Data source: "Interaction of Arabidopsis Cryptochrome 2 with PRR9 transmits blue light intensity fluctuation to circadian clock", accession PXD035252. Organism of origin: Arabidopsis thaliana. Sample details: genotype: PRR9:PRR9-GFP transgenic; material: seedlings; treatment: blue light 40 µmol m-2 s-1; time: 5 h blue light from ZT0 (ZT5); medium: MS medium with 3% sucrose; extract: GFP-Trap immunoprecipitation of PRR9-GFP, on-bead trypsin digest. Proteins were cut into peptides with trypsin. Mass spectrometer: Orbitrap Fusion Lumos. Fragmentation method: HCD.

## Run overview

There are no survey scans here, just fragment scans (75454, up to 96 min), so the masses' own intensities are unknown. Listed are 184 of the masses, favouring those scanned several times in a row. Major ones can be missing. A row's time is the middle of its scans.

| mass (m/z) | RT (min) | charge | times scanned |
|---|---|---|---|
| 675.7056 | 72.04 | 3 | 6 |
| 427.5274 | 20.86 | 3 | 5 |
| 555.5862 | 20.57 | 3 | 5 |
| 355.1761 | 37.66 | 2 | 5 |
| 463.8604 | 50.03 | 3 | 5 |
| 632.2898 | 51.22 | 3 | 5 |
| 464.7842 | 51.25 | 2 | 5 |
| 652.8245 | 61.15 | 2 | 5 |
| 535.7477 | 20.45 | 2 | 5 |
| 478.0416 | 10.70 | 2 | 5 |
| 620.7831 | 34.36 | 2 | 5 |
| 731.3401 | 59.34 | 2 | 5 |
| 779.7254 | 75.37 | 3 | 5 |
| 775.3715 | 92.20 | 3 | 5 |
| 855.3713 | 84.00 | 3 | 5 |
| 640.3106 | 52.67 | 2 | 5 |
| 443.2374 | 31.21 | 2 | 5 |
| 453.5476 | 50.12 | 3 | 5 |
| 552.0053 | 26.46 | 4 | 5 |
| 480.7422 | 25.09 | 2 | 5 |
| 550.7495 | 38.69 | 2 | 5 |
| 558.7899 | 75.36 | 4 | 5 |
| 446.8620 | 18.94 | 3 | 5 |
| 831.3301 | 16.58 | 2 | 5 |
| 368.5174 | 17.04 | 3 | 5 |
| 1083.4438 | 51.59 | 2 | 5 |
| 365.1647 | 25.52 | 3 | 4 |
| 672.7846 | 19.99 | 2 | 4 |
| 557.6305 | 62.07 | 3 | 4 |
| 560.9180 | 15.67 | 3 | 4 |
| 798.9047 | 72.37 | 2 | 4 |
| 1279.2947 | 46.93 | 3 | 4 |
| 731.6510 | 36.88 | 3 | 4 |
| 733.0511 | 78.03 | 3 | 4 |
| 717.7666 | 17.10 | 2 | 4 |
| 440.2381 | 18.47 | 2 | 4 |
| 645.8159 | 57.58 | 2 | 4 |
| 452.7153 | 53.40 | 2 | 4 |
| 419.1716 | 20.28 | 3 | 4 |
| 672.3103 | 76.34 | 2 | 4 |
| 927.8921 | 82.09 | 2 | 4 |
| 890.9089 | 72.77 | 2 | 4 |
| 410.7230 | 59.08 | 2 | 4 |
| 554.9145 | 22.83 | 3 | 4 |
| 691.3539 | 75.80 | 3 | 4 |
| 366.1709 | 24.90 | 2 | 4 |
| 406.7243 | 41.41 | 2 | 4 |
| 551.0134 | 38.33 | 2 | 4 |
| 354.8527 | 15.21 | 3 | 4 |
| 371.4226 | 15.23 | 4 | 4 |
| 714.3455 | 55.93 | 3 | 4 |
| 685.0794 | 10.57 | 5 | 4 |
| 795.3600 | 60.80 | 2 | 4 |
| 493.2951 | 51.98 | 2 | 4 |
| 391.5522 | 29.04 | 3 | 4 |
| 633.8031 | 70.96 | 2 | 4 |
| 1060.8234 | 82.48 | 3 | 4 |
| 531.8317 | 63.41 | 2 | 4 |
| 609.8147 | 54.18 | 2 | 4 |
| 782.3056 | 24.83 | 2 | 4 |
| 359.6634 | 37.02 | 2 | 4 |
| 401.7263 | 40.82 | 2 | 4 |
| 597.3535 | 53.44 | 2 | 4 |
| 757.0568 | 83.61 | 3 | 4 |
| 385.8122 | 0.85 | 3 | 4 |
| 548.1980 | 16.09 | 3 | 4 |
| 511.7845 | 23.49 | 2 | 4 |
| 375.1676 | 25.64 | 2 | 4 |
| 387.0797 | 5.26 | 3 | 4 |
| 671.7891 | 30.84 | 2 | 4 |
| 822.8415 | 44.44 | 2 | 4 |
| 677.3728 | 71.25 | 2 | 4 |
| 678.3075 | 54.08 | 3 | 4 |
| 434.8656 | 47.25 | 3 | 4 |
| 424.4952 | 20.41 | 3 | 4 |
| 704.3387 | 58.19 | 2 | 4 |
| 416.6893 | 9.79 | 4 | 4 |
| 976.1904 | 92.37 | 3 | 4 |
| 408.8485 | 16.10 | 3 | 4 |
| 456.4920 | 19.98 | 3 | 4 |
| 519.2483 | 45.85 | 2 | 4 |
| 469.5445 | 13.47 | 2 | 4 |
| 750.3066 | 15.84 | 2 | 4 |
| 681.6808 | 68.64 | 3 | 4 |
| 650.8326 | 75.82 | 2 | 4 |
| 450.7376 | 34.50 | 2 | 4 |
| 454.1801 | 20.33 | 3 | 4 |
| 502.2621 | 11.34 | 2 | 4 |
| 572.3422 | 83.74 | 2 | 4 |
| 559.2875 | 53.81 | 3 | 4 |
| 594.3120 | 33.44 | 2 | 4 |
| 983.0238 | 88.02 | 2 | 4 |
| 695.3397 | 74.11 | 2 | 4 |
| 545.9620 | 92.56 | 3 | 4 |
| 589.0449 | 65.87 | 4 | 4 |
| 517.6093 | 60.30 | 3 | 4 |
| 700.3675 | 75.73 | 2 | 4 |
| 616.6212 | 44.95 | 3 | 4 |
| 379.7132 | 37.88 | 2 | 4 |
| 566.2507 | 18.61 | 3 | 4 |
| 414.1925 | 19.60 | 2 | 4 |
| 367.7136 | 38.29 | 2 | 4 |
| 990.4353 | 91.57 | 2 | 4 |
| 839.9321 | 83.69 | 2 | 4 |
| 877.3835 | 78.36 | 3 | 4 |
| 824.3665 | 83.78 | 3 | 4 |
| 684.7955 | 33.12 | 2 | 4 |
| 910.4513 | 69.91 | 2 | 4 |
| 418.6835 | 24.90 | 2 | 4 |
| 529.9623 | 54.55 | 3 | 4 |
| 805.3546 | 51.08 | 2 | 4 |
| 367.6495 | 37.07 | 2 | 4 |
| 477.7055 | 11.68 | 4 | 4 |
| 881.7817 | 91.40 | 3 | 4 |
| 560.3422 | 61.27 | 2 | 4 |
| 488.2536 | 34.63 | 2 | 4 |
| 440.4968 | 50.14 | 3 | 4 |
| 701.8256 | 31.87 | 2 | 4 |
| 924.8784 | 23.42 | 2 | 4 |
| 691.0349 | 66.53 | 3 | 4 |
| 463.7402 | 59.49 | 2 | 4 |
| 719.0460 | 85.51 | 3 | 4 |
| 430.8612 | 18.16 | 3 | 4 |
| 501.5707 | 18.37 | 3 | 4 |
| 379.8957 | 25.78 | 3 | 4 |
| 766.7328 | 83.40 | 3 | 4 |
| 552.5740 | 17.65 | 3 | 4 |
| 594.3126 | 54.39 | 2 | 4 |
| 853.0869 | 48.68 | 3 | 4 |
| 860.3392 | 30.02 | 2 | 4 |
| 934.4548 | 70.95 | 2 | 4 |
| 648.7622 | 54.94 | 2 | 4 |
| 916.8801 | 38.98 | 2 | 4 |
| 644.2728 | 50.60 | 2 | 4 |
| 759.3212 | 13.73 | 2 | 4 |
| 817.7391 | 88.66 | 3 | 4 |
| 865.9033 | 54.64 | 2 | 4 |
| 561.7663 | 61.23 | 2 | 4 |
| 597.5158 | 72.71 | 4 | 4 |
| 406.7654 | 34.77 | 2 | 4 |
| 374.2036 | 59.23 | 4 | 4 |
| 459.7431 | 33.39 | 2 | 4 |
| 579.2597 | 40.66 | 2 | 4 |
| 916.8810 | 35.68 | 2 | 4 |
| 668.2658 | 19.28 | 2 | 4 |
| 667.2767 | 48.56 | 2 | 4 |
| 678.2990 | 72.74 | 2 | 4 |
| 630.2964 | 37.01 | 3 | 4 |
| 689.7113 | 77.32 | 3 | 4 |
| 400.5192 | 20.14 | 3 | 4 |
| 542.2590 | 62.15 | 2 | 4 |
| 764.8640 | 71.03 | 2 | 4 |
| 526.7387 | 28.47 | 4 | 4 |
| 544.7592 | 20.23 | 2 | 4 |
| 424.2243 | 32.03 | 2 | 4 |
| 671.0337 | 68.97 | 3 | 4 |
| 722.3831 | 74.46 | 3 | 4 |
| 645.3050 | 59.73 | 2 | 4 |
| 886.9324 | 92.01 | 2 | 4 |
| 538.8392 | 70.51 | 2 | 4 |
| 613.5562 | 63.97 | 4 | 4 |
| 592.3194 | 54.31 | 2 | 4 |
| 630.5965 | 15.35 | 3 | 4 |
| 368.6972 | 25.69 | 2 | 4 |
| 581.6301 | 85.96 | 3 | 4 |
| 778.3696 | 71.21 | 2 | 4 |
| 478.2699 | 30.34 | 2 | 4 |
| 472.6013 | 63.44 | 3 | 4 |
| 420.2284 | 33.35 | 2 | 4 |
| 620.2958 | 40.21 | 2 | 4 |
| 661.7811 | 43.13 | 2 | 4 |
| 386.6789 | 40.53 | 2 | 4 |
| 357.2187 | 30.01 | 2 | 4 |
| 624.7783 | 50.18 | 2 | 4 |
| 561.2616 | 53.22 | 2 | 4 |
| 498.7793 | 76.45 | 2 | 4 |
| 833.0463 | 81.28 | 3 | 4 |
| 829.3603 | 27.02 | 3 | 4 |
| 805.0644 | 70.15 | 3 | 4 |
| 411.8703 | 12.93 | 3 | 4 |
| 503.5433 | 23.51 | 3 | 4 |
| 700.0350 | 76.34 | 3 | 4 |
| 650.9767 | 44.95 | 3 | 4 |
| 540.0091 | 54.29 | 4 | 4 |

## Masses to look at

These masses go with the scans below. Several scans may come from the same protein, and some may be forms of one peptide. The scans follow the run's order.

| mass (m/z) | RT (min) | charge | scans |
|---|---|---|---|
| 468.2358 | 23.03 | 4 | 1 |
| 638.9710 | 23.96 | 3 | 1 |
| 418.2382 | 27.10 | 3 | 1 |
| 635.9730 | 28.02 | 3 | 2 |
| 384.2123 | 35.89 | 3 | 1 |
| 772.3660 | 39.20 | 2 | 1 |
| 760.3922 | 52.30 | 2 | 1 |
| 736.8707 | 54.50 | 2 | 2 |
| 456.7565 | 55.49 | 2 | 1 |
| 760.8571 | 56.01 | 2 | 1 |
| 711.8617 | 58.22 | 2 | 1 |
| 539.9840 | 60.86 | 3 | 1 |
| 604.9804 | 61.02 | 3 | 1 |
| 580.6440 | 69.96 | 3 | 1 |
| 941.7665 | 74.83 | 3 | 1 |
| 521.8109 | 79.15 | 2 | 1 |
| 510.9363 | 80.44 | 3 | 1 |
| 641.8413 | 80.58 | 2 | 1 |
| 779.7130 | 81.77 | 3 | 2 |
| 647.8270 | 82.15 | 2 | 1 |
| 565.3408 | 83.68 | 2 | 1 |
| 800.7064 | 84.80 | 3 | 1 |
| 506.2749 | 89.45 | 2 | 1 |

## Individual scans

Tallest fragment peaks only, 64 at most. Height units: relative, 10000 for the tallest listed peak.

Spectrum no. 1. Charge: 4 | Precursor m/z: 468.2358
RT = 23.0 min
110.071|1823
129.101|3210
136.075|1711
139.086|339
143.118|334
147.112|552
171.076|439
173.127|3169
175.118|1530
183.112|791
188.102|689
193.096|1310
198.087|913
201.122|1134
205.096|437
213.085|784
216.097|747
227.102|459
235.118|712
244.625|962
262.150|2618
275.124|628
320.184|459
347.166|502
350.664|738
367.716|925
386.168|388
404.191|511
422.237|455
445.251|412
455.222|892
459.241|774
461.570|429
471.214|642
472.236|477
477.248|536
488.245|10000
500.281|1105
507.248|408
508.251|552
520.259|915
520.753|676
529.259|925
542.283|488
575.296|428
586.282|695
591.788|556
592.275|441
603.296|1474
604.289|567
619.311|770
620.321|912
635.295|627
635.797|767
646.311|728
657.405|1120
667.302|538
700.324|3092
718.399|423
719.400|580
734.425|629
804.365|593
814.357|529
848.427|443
Explained peaks:
  110.071 imm(H)
  173.127 a2
  175.118 y1
  183.112 b2-H2O
  201.122 b2
  213.085 int(PD)
  227.102 int(PE)
  235.118 int(HP)
  244.625 y4^2+
  262.150 y2
  275.124 int(HH)
  350.664 y6^2+
  455.222 int(PDKN)
  461.570 b12^3+
  471.214 y4-NH3
  488.245 y4
  520.259 b9-NH3^2+
  586.282 y15^3+
  646.311 y11^2+
  667.302 int(PDKNPD)
  700.324 y6
  814.357 y7
Proposed peptides:
1) LSLQHHPDKNPDPESR [99%]

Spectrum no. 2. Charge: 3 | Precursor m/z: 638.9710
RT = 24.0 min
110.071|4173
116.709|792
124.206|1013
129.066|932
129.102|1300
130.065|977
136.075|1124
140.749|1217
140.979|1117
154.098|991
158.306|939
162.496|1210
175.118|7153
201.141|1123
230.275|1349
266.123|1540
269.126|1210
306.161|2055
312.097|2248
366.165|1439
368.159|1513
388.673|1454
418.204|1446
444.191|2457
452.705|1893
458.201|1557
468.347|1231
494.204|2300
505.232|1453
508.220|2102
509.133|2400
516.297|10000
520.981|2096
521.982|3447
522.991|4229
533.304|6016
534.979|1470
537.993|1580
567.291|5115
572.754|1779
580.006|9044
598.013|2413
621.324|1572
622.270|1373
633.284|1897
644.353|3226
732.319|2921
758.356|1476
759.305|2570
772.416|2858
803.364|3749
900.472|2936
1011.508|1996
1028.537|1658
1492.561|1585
Explained peaks:
  110.071 imm(H)
  175.118 y1
  306.161 y2
  444.191 b7^2+
  494.204 b4
  508.220 b8^2+
  516.297 y4
  633.284 precursor-NH3^3+
  644.353 y5
  759.305 b6
  772.416 y6
  900.472 y7
  1011.508 y8-NH3
  1028.537 y8
Proposed peptides:
1) (ac)-ADHQQHQQQQQPIMR [99%]

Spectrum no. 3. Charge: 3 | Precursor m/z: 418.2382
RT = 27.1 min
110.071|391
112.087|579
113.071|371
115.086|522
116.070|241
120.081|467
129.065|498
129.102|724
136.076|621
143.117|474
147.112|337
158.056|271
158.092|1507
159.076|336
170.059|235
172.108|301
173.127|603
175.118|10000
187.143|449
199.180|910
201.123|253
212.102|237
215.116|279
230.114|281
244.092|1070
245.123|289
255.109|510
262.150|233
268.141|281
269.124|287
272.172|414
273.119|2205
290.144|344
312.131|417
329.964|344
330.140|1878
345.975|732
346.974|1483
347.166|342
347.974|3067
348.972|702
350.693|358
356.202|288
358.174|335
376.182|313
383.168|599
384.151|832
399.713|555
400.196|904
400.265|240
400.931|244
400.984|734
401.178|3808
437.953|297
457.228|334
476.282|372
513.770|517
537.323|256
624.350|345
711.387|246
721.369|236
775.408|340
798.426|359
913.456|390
Explained peaks:
  110.071 imm(H)
  112.087 imm(R-NH3)
  158.092 y1-NH3
  175.118 y1
  199.180 a2
  272.172 y2
  312.131 int(SSH)
  356.202 y6^2+
  399.713 y7^2+
  400.265 y3
  457.228 y8^2+
  513.770 y9^2+
  537.323 y4
  624.350 y5
  711.387 y6
  798.426 y7
  913.456 y8
Proposed peptides:
1) LLLDSSSHKPR [99%]

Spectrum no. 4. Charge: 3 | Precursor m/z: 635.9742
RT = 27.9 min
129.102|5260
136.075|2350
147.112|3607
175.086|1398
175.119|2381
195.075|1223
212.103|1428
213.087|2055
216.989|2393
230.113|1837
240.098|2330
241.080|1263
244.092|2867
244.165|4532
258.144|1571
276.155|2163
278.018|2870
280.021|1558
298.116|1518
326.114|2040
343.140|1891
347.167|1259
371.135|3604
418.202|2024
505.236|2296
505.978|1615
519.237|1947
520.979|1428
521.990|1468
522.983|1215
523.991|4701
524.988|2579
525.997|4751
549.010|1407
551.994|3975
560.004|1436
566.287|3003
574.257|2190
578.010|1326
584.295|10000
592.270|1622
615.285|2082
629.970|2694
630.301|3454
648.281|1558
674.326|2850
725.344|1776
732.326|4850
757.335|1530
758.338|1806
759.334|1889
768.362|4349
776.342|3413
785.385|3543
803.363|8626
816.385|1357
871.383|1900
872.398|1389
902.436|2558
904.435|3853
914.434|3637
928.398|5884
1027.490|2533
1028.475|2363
Explained peaks:
  129.102 y1-H2O
  147.112 y1
  230.113 a2
  240.098 b2-H2O
  241.080 b2-NH3
  244.092 int(EGG)
  258.144 y2-H2O
  276.155 y2
  519.237 y5
  566.287 y10^2+
  615.285 y11-NH3^2+
  629.970 precursor-H2O^3+
  630.301 precursor-NH3^3+
  648.281 y6
  674.326 y12^2+
  757.335 b7-H2O
  758.338 y7-H2O
  768.362 y14^2+
  776.342 y7
  816.385 y15-NH3^2+
  871.383 b8-H2O
  904.435 y8
Proposed peptides:
1) QEISTTDNIKQEGGEEK [99%]

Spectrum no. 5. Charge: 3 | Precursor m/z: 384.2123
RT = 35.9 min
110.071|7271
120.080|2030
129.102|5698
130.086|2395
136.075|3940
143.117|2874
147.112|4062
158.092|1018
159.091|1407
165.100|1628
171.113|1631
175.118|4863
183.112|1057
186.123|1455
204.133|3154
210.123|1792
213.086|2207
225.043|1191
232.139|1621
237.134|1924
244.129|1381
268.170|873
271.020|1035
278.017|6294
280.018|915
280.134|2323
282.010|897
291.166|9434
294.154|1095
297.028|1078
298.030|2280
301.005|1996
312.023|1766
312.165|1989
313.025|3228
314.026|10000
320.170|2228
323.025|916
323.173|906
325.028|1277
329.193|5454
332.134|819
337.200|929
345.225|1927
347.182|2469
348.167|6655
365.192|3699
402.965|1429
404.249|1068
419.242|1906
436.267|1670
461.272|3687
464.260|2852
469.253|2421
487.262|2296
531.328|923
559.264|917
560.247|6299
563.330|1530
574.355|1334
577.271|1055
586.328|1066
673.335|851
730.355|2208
Explained peaks:
  110.071 imm(H)
  129.102 y1-H2O
  130.086 y1-NH3
  147.112 y1
  186.123 y2-H2O
  204.133 y2
  210.123 b2-H2O
  280.134 b5-H2O^2+
  291.166 y3
  337.200 a3
  347.182 b3-H2O
  348.167 b3-NH3
  365.192 b3
  404.249 y4
  461.272 y5
  559.264 b5-H2O
  560.247 b5-NH3
  574.355 y6
  577.271 b5
  673.335 b6-NH3
  730.355 b7-NH3
Proposed peptides:
1) QVHPDIGISGK [99%]

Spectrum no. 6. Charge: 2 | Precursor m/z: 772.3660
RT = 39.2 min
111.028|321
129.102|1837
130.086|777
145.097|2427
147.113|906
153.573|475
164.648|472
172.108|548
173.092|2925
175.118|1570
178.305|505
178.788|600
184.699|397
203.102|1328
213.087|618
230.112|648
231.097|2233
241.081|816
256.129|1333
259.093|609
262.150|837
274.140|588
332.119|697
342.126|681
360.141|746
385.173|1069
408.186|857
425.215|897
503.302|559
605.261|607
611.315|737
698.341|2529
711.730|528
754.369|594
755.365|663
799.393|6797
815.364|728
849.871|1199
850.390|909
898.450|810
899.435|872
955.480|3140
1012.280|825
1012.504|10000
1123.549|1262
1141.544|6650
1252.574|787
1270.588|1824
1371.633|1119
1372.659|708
Explained peaks:
  145.097 a2
  173.092 b2
  175.118 y1
  203.102 int(TE-CO)
  213.087 int(TE-H2O)
  231.097 int(TE)
  241.081 int(EE-H2O)
  256.129 b3-H2O
  259.093 int(EE)
  262.150 y2
  274.140 b3
  342.126 int(TEE-H2O)
  360.141 int(TEE)
  385.173 b4-H2O
  408.186 y3-NH3
  425.215 y3
  611.315 y5
  698.341 y6
  799.393 y7
  955.480 y9
  1012.504 y10
  1141.544 y11
  1252.574 y12-H2O
  1270.588 y12
  1371.633 y13
Proposed peptides:
1) TATEEGGVTSSVYSR [99%]

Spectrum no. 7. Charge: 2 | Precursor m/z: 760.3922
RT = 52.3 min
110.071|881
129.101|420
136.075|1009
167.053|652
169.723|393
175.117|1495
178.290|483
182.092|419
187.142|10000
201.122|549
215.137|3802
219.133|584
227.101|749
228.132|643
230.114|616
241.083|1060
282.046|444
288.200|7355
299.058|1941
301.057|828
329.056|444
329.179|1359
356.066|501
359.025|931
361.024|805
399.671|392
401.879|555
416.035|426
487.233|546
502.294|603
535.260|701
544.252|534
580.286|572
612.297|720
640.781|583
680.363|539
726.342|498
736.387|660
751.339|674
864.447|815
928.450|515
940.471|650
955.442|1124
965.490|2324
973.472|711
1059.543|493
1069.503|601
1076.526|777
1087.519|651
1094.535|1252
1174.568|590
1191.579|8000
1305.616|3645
Explained peaks:
  136.075 imm(Y)
  187.142 a2
  201.122 y2-H2O
  215.137 b2
  219.133 y2
  227.101 int(PE)
  228.132 int(IN)
  329.179 b3
  580.286 y5
  736.387 y6
  864.447 y7
  940.471 b8
  965.490 y8
  1076.526 y9-H2O
  1094.535 y9
  1174.568 y10-NH3
  1191.579 y10
  1305.616 y11
Proposed peptides:
1) TINPETQRPYTIS [99%]

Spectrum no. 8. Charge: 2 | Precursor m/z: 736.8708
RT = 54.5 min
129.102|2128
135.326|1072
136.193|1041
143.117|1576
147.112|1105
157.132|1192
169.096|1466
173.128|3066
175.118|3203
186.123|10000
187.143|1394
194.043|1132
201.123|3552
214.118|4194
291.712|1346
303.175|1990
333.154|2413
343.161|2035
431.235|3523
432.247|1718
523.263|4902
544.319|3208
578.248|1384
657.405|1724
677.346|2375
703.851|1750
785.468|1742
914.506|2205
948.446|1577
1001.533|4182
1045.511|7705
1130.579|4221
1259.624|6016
Explained peaks:
  175.118 y1
  186.123 a2
  214.118 b2
  303.175 y2
  343.161 b3
  431.235 y3
  544.319 y4
  657.405 y5
  785.468 y6
  914.506 y7
  1001.533 y8
  1130.579 y9
  1259.624 y10
Proposed peptides:
1) NVEESEQLLQQR [99%]

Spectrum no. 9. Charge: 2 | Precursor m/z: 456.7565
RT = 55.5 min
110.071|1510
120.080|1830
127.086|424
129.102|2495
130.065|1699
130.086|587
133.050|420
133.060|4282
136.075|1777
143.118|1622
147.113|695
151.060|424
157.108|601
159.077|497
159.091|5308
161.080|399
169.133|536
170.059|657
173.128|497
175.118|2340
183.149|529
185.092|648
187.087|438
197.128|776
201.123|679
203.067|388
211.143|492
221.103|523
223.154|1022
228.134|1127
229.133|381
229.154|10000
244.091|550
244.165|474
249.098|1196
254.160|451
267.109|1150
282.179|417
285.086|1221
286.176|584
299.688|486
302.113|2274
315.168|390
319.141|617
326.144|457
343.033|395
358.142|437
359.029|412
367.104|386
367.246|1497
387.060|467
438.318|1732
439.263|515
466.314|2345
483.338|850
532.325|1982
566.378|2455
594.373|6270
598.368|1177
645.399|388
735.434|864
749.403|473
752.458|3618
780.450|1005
Explained peaks:
  133.060 y1
  159.091 imm(W)
  254.160 b2
  302.113 y2-NH3
  319.141 y2
  367.246 b3
  438.318 a4
  466.314 b4
  566.378 a5
  594.373 b5
  752.458 a6
  780.450 b6
Proposed peptides:
1) RPIVQWN [95%]

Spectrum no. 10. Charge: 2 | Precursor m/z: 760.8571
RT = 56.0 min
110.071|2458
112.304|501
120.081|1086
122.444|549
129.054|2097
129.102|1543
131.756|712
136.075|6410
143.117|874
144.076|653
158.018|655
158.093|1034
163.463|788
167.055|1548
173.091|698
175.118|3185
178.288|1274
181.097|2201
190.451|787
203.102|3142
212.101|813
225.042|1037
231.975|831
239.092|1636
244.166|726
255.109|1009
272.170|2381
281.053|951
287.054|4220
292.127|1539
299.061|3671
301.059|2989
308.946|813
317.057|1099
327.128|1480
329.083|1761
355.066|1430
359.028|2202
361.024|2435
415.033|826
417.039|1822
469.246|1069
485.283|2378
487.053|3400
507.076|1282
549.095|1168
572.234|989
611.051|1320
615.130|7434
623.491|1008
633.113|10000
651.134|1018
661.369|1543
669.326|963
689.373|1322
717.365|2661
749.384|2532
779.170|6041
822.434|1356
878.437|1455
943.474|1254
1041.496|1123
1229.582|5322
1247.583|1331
Explained peaks:
  136.075 imm(Y)
  158.093 y1-NH3
  175.118 y1
  292.127 b2
  749.384 y7
  878.437 y8
  1041.496 y9
  1229.582 y11
Proposed peptides:
1) YQSTYEGYGSPIR [90%]

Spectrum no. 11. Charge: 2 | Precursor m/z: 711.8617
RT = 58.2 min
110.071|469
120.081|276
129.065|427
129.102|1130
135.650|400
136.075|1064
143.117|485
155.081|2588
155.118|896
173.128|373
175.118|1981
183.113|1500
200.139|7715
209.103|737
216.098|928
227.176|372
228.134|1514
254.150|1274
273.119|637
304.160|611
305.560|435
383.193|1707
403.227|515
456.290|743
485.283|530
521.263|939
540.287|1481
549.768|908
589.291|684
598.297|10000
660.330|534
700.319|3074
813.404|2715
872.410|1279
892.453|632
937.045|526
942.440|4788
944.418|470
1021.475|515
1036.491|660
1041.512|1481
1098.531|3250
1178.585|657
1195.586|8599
Explained peaks:
  110.071 imm(H)
  155.081 int(PG)
  175.118 y1
  200.139 a2
  228.134 b2
  254.150 int(PGV)
  304.160 y2
  383.193 int(PGVE)
  403.227 y3
  521.263 y8^2+
  540.287 y4
  549.768 y9^2+
  589.291 y10-H2O^2+
  598.297 y10^2+
  700.319 y5
  813.404 y6
  942.440 y7
  1041.512 y8
  1098.531 y9
  1195.586 y10
Proposed peptides:
1) NLPGVELC(cam)HVER [99%]

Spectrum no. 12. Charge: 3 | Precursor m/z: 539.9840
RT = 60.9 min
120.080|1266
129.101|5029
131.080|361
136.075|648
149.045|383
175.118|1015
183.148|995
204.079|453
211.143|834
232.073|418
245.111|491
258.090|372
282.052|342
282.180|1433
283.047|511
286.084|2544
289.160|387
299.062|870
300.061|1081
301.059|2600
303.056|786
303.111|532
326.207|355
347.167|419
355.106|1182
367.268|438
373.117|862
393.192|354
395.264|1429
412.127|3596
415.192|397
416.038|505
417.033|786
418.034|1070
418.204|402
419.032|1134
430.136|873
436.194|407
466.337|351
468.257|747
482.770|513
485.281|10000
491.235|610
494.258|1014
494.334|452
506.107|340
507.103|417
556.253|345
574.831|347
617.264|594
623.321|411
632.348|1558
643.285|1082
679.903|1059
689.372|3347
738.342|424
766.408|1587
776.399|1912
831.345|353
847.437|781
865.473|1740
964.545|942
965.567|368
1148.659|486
Explained peaks:
  129.101 y1-H2O
  136.075 imm(Y)
  482.770 y9^2+
  494.258 y4
  574.831 y11^2+
  679.903 y13^2+
  766.408 y7
  865.473 y8
  964.545 y9
  1148.659 y11
Proposed peptides:
1) MKPLALVVGSKPYSK [90%]

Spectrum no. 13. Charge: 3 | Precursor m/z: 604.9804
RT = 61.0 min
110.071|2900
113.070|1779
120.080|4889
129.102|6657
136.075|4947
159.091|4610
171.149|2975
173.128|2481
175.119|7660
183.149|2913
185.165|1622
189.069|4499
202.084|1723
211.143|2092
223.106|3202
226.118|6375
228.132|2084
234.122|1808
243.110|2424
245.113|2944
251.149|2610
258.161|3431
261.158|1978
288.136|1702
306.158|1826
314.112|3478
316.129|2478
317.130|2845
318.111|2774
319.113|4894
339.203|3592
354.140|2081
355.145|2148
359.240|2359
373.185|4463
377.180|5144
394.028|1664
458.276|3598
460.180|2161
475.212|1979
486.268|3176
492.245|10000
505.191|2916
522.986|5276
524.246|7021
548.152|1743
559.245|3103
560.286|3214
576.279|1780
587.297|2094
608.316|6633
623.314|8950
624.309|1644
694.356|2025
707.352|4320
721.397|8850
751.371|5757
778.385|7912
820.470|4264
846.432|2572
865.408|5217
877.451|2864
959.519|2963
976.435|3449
Explained peaks:
  110.071 imm(H)
  120.080 imm(F)
  173.128 a2
  175.119 y1
  228.132 int(GAV)
  243.110 int(NGA)
  377.180 y3
  524.246 y4
  587.297 b12-NH3^2+
  608.316 b6
  623.314 y5
  694.356 y6
  721.397 b7
  751.371 y7
  820.470 b8
  865.408 y8
  976.435 y9-NH3
Proposed peptides:
1) SLAHQALVQNGAVFSDR [99%]

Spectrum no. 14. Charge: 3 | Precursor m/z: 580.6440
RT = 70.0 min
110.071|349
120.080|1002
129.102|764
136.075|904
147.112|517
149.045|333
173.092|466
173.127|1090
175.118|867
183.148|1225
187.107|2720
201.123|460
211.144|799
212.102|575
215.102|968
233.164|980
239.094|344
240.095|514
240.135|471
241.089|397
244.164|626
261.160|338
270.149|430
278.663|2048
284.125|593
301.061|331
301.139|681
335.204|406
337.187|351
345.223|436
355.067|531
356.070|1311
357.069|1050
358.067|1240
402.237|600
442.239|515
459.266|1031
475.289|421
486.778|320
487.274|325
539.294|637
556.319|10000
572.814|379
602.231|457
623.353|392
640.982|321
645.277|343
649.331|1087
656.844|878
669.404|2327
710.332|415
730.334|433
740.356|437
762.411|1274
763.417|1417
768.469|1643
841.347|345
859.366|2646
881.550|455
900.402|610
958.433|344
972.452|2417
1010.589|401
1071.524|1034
Explained peaks:
  175.118 y1
  183.148 int(LP-CO)
  187.107 a2
  211.144 int(LP)
  212.102 int(PN)
  215.102 b2
  270.149 y5-NH3^2+
  278.663 y5^2+
  335.204 y6^2+
  345.223 y3
  442.239 y4-NH3
  459.266 y4
  539.294 y5-NH3
  556.319 y5
  602.231 b5
  669.404 y6
  730.334 b6
  763.417 y13^2+
  768.469 y7
  841.347 b7-H2O
  859.366 b7
  881.550 y8
  972.452 b8
  1010.589 y9
  1071.524 b9
Proposed peptides:
1) DVEEEKEIVLPNGIR [99%]

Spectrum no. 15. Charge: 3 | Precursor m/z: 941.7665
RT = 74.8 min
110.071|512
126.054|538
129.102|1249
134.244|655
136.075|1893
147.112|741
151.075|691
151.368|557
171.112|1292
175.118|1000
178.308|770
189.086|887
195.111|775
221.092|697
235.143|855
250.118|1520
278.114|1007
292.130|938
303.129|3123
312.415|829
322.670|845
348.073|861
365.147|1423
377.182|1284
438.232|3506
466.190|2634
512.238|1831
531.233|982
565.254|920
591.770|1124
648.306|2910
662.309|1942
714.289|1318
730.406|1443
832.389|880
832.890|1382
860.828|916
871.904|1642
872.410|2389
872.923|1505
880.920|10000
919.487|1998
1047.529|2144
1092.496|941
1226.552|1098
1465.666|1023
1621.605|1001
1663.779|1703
Explained peaks: no assignments
Proposed peptides: unassigned

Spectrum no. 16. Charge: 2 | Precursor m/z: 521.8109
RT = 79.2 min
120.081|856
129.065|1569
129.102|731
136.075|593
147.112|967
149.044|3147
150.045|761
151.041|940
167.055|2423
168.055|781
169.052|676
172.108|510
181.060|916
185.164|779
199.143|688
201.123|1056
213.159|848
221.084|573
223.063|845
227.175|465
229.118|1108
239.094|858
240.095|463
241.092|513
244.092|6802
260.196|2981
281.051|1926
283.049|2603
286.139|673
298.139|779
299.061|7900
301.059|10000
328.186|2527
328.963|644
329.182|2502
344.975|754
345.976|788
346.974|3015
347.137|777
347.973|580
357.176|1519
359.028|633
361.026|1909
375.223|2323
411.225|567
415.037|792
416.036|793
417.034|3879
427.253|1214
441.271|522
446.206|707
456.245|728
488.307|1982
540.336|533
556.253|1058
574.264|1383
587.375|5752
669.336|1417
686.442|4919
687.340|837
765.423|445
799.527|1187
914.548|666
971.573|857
Explained peaks:
  129.065 b2
  129.102 y1-H2O
  147.112 y1
  244.092 b3
  260.196 y2
  286.139 int(GDL)
  328.186 int(DLV)
  329.182 a4
  357.176 b4
  375.223 y3
  427.253 int(DLVV)
  441.271 int(VIDL)
  456.245 b5
  488.307 y4
  587.375 y5
  686.442 y6
  799.527 y7
  914.548 y8
  971.573 y9
Proposed peptides:
1) AGDLVVIDLK [99%]

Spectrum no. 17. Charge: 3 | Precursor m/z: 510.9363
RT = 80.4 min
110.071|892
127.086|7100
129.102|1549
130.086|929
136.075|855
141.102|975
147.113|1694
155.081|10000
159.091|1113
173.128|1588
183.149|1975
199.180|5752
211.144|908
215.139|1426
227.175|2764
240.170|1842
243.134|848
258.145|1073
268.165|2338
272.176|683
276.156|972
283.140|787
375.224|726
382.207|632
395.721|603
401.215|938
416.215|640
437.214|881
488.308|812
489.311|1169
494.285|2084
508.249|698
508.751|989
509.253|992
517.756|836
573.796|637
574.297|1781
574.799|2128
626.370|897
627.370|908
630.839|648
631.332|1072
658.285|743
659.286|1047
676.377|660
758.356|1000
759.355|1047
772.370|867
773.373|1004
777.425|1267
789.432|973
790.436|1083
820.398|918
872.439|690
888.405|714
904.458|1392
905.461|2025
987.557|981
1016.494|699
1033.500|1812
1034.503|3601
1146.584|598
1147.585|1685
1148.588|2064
Explained peaks:
  159.091 imm(W)
  272.176 a2
  401.215 y3
  494.285 y8^2+
  676.377 y5
  777.425 y6
  987.557 y8
Proposed peptides:
1) IWEDPLTFKPER [90%]

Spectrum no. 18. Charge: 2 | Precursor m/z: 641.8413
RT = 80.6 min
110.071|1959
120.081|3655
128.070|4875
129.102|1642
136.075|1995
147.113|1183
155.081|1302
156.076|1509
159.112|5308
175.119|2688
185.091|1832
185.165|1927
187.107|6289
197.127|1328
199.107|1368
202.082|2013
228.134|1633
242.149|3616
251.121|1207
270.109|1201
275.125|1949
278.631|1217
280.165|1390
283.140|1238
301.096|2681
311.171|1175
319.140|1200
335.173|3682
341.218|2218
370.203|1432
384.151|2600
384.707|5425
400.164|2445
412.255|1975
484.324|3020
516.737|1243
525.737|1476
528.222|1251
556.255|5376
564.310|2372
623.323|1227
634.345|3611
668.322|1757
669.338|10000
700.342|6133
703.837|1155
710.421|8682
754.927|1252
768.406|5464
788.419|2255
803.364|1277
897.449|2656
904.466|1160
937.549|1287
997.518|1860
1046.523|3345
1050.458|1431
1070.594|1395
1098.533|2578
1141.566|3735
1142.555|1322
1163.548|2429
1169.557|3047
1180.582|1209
Explained peaks:
  110.071 imm(H)
  136.075 imm(Y)
  156.076 y1
  159.112 a2
  187.107 b2
  319.140 y2
  700.342 y6
  997.518 y9
Proposed peptides:
1) SVVPSIPNLGYH [60%]
2) anything else [40%]

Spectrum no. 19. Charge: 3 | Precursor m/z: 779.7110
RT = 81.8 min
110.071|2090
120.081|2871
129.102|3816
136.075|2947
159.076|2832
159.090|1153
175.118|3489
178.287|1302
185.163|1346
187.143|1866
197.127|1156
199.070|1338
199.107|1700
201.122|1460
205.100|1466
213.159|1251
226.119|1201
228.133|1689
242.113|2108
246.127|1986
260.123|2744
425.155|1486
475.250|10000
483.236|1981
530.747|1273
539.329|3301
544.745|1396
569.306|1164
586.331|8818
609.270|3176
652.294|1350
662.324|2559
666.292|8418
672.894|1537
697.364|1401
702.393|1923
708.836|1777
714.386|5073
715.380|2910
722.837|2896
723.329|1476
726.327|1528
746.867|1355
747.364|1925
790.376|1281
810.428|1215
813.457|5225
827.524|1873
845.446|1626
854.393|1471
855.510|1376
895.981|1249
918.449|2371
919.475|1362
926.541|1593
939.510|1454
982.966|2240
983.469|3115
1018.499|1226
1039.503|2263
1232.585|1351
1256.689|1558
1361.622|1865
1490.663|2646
Explained peaks:
  120.081 imm(F)
  129.102 y1-H2O
  159.076 b2
  242.113 b3-H2O
  260.123 b3
  475.250 y5
  746.867 y15^2+
  747.364 y15^2+ isotope
  918.449 y18^2+
  982.966 y19^2+
  983.469 y19^2+ isotope
  1039.503 y20^2+
Proposed peptides:
1) SATIEEDVASISGRPFSDPGSSK [90%]

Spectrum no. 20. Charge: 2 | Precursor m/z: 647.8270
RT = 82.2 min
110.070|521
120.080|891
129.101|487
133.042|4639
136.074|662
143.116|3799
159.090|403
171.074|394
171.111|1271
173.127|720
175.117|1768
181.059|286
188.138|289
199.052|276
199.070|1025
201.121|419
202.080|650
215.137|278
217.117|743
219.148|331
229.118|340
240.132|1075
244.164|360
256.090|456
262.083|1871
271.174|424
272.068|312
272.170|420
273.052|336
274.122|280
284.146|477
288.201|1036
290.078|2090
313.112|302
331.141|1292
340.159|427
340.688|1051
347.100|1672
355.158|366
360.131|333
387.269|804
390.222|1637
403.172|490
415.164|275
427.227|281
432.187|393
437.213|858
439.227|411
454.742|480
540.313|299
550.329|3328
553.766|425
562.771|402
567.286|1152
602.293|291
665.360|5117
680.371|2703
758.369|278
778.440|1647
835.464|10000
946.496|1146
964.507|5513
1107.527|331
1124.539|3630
Explained peaks:
  133.042 imm(C(cam))
  136.074 imm(Y)
  143.116 a2
  171.111 b2
  175.117 y1
  201.121 int(ID-CO)
  229.118 int(ID)
  262.083 int(C(cam)E-CO)
  271.174 y2-NH3
  272.068 int(C(cam)E-H2O)
  274.122 int(LC(cam))
  288.201 y2
  290.078 int(C(cam)E)
  331.141 b3
  347.100 int(C(cam)EG)
  387.269 y3
  550.329 y4
  553.766 y9-H2O^2+
  562.771 y9^2+
  665.360 y5
  778.440 y6
  835.464 y7
  946.496 y8-H2O
  964.507 y8
  1107.527 y9-NH3
  1124.539 y9
Proposed peptides:
1) GLC(cam)EGIDYVLR [99%]

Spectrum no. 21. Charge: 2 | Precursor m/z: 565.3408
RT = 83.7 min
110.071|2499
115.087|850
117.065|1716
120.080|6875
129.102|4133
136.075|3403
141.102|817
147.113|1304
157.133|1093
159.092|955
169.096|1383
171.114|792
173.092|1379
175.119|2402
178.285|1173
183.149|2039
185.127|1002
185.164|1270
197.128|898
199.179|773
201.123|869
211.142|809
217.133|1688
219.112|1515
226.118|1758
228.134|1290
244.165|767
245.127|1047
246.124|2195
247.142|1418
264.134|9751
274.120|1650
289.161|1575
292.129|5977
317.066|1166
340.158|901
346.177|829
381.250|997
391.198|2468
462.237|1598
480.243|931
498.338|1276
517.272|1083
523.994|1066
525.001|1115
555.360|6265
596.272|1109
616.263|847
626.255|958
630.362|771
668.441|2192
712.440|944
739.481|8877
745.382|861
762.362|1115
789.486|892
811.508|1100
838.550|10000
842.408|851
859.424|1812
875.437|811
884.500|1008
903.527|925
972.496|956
Explained peaks:
  117.065 a1
  120.080 imm(F)
  157.133 int(AL-CO)
  171.114 int(VA)
  175.119 y1
  183.149 int(LP-CO)
  185.127 int(AL)
  197.128 int(PV)
  211.142 int(LP)
  247.142 int(FV)
  264.134 a2
  274.120 b2-H2O
  292.129 b2
  381.250 int(VALP)
  391.198 b3
  462.237 b4
  555.360 y5
  668.441 y6
  739.481 y7
  838.550 y8
Proposed peptides:
1) (cam)-SFVALPVIAR [70%]
2) anything else [30%]

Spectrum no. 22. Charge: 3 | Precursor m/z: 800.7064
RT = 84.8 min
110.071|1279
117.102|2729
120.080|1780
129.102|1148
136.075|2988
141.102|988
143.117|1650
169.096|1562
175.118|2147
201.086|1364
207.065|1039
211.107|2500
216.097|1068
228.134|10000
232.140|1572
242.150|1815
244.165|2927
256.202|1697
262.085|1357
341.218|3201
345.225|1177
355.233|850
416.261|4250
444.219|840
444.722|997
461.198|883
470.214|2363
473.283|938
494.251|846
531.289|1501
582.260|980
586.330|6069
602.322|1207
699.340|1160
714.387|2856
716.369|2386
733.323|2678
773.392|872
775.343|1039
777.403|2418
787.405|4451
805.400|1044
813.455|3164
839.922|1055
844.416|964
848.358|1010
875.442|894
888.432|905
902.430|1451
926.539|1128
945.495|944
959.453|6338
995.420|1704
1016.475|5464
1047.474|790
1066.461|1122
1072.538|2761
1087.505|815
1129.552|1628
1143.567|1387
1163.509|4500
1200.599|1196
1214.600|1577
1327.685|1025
Explained peaks:
  110.071 imm(H)
  120.080 imm(F)
  136.075 imm(Y)
  175.118 y1
  470.214 b4
  582.260 y9^2+
  733.323 y5
  777.403 b7
  848.358 y6
  945.495 b9
  995.420 y7
  1066.461 y8
  1163.509 y9
Proposed peptides:
1) HFGQPPLPAYEPAFDWENER [90%]

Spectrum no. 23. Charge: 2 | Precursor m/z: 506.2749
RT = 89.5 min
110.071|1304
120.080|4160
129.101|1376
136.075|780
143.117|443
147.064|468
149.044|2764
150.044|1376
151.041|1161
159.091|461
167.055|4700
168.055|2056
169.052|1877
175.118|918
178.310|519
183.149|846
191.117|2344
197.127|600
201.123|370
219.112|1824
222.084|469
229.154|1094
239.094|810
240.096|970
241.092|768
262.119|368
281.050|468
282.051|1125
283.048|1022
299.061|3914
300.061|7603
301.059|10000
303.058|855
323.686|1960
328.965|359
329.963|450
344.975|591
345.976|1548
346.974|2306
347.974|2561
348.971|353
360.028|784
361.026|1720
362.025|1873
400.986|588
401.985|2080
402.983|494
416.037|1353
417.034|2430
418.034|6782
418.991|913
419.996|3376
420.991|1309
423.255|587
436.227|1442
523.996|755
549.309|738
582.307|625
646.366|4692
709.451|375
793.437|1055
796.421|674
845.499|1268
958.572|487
Explained peaks:
  120.080 imm(F)
  175.118 y1
  191.117 a2
  219.112 b2
  323.686 y5^2+
  436.227 y3
  549.309 y4
  646.366 y5
  793.437 y6
Proposed peptides:
1) AFFPIFNR [99%]

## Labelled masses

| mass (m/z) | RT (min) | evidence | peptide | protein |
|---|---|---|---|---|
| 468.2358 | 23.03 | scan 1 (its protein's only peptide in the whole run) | LSLQHHPDKNPDPESR | C50 (rests on one peptide) |
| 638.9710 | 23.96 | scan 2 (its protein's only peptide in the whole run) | (ac)-ADHQQHQQQQQPIMR | Oleosin (O82308) (rests on one peptide) |
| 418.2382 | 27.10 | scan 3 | LLLDSSSHKPR | PHIP1 |
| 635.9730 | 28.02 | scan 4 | QEISTTDNIKQEGGEEK | At1g43860 (Q9MAR2) |
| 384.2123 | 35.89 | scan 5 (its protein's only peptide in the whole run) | QVHPDIGISGK | At5g02570 (or a close relative) (rests on one peptide) |
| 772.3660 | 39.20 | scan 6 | TATEEGGVTSSVYSR | SPK1 |
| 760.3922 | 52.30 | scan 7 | TINPETQRPYTIS | At1g43860 (Q9MAR2) |
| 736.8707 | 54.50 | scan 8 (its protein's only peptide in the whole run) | NVEESEQLLQQR | MED9 (rests on one peptide) |
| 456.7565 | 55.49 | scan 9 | RPIVQWN | At1g02150 |
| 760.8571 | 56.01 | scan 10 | YQSTYEGYGSPIR | TASH3 |
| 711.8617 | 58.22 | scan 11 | NLPGVELC(cam)HVER | RPL4D (or a close relative) |
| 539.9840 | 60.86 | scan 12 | MKPLALVVGSKPYSK | FKBP17-2 |
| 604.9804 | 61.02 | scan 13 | SLAHQALVQNGAVFSDR | CYP89A9 |
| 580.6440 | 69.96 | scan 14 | DVEEEKEIVLPNGIR | FKBP17-2 |
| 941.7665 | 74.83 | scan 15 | unlabelled | - |
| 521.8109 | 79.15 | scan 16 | AGDLVVIDLK | FKBP17-2 |
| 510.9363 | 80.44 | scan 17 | IWEDPLTFKPER | CYP89A9 |
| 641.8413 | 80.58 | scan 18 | SVVPSIPNLGYH (uncertain) | At1g02150, if the peptide is right |
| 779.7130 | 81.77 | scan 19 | SATIEEDVASISGRPFSDPGSSK | SPK1 |
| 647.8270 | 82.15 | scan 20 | GLC(cam)EGIDYVLR | FKBP17-2 |
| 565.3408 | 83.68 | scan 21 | (cam)-SFVALPVIAR (uncertain) | RPS17, if the peptide is right |
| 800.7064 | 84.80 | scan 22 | HFGQPPLPAYEPAFDWENER | SPK1 |
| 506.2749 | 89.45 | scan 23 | AFFPIFNR | SPK1 |

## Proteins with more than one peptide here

- Scans 4 and 7: 2 peptides of At1g43860 (At1g43860, Q9MAR2). These scans cover residues 121-133 and 290-306 of its 370 residues.
- Scans 6, 19, 22 and 23: 4 peptides of Guanine nucleotide exchange factor SPIKE 1 (SPK1, Q8SAB7). These scans cover residues 89-131, 229-243 and 1193-1200 of its 1830 residues.
- Scans 12, 14, 16 and 20: 4 peptides of Peptidyl-prolyl cis-trans isomerase FKBP17-2, chloroplastic (FKBP17-2, Q9LDY5). These scans cover residues 112-126, 140-149 and 171-196 of its 247 residues.
- Scans 13 and 17: 2 peptides of Cytochrome P450 89A9 (CYP89A9, Q9SRQ1). These scans cover residues 86-102 and 413-424 of its 511 residues.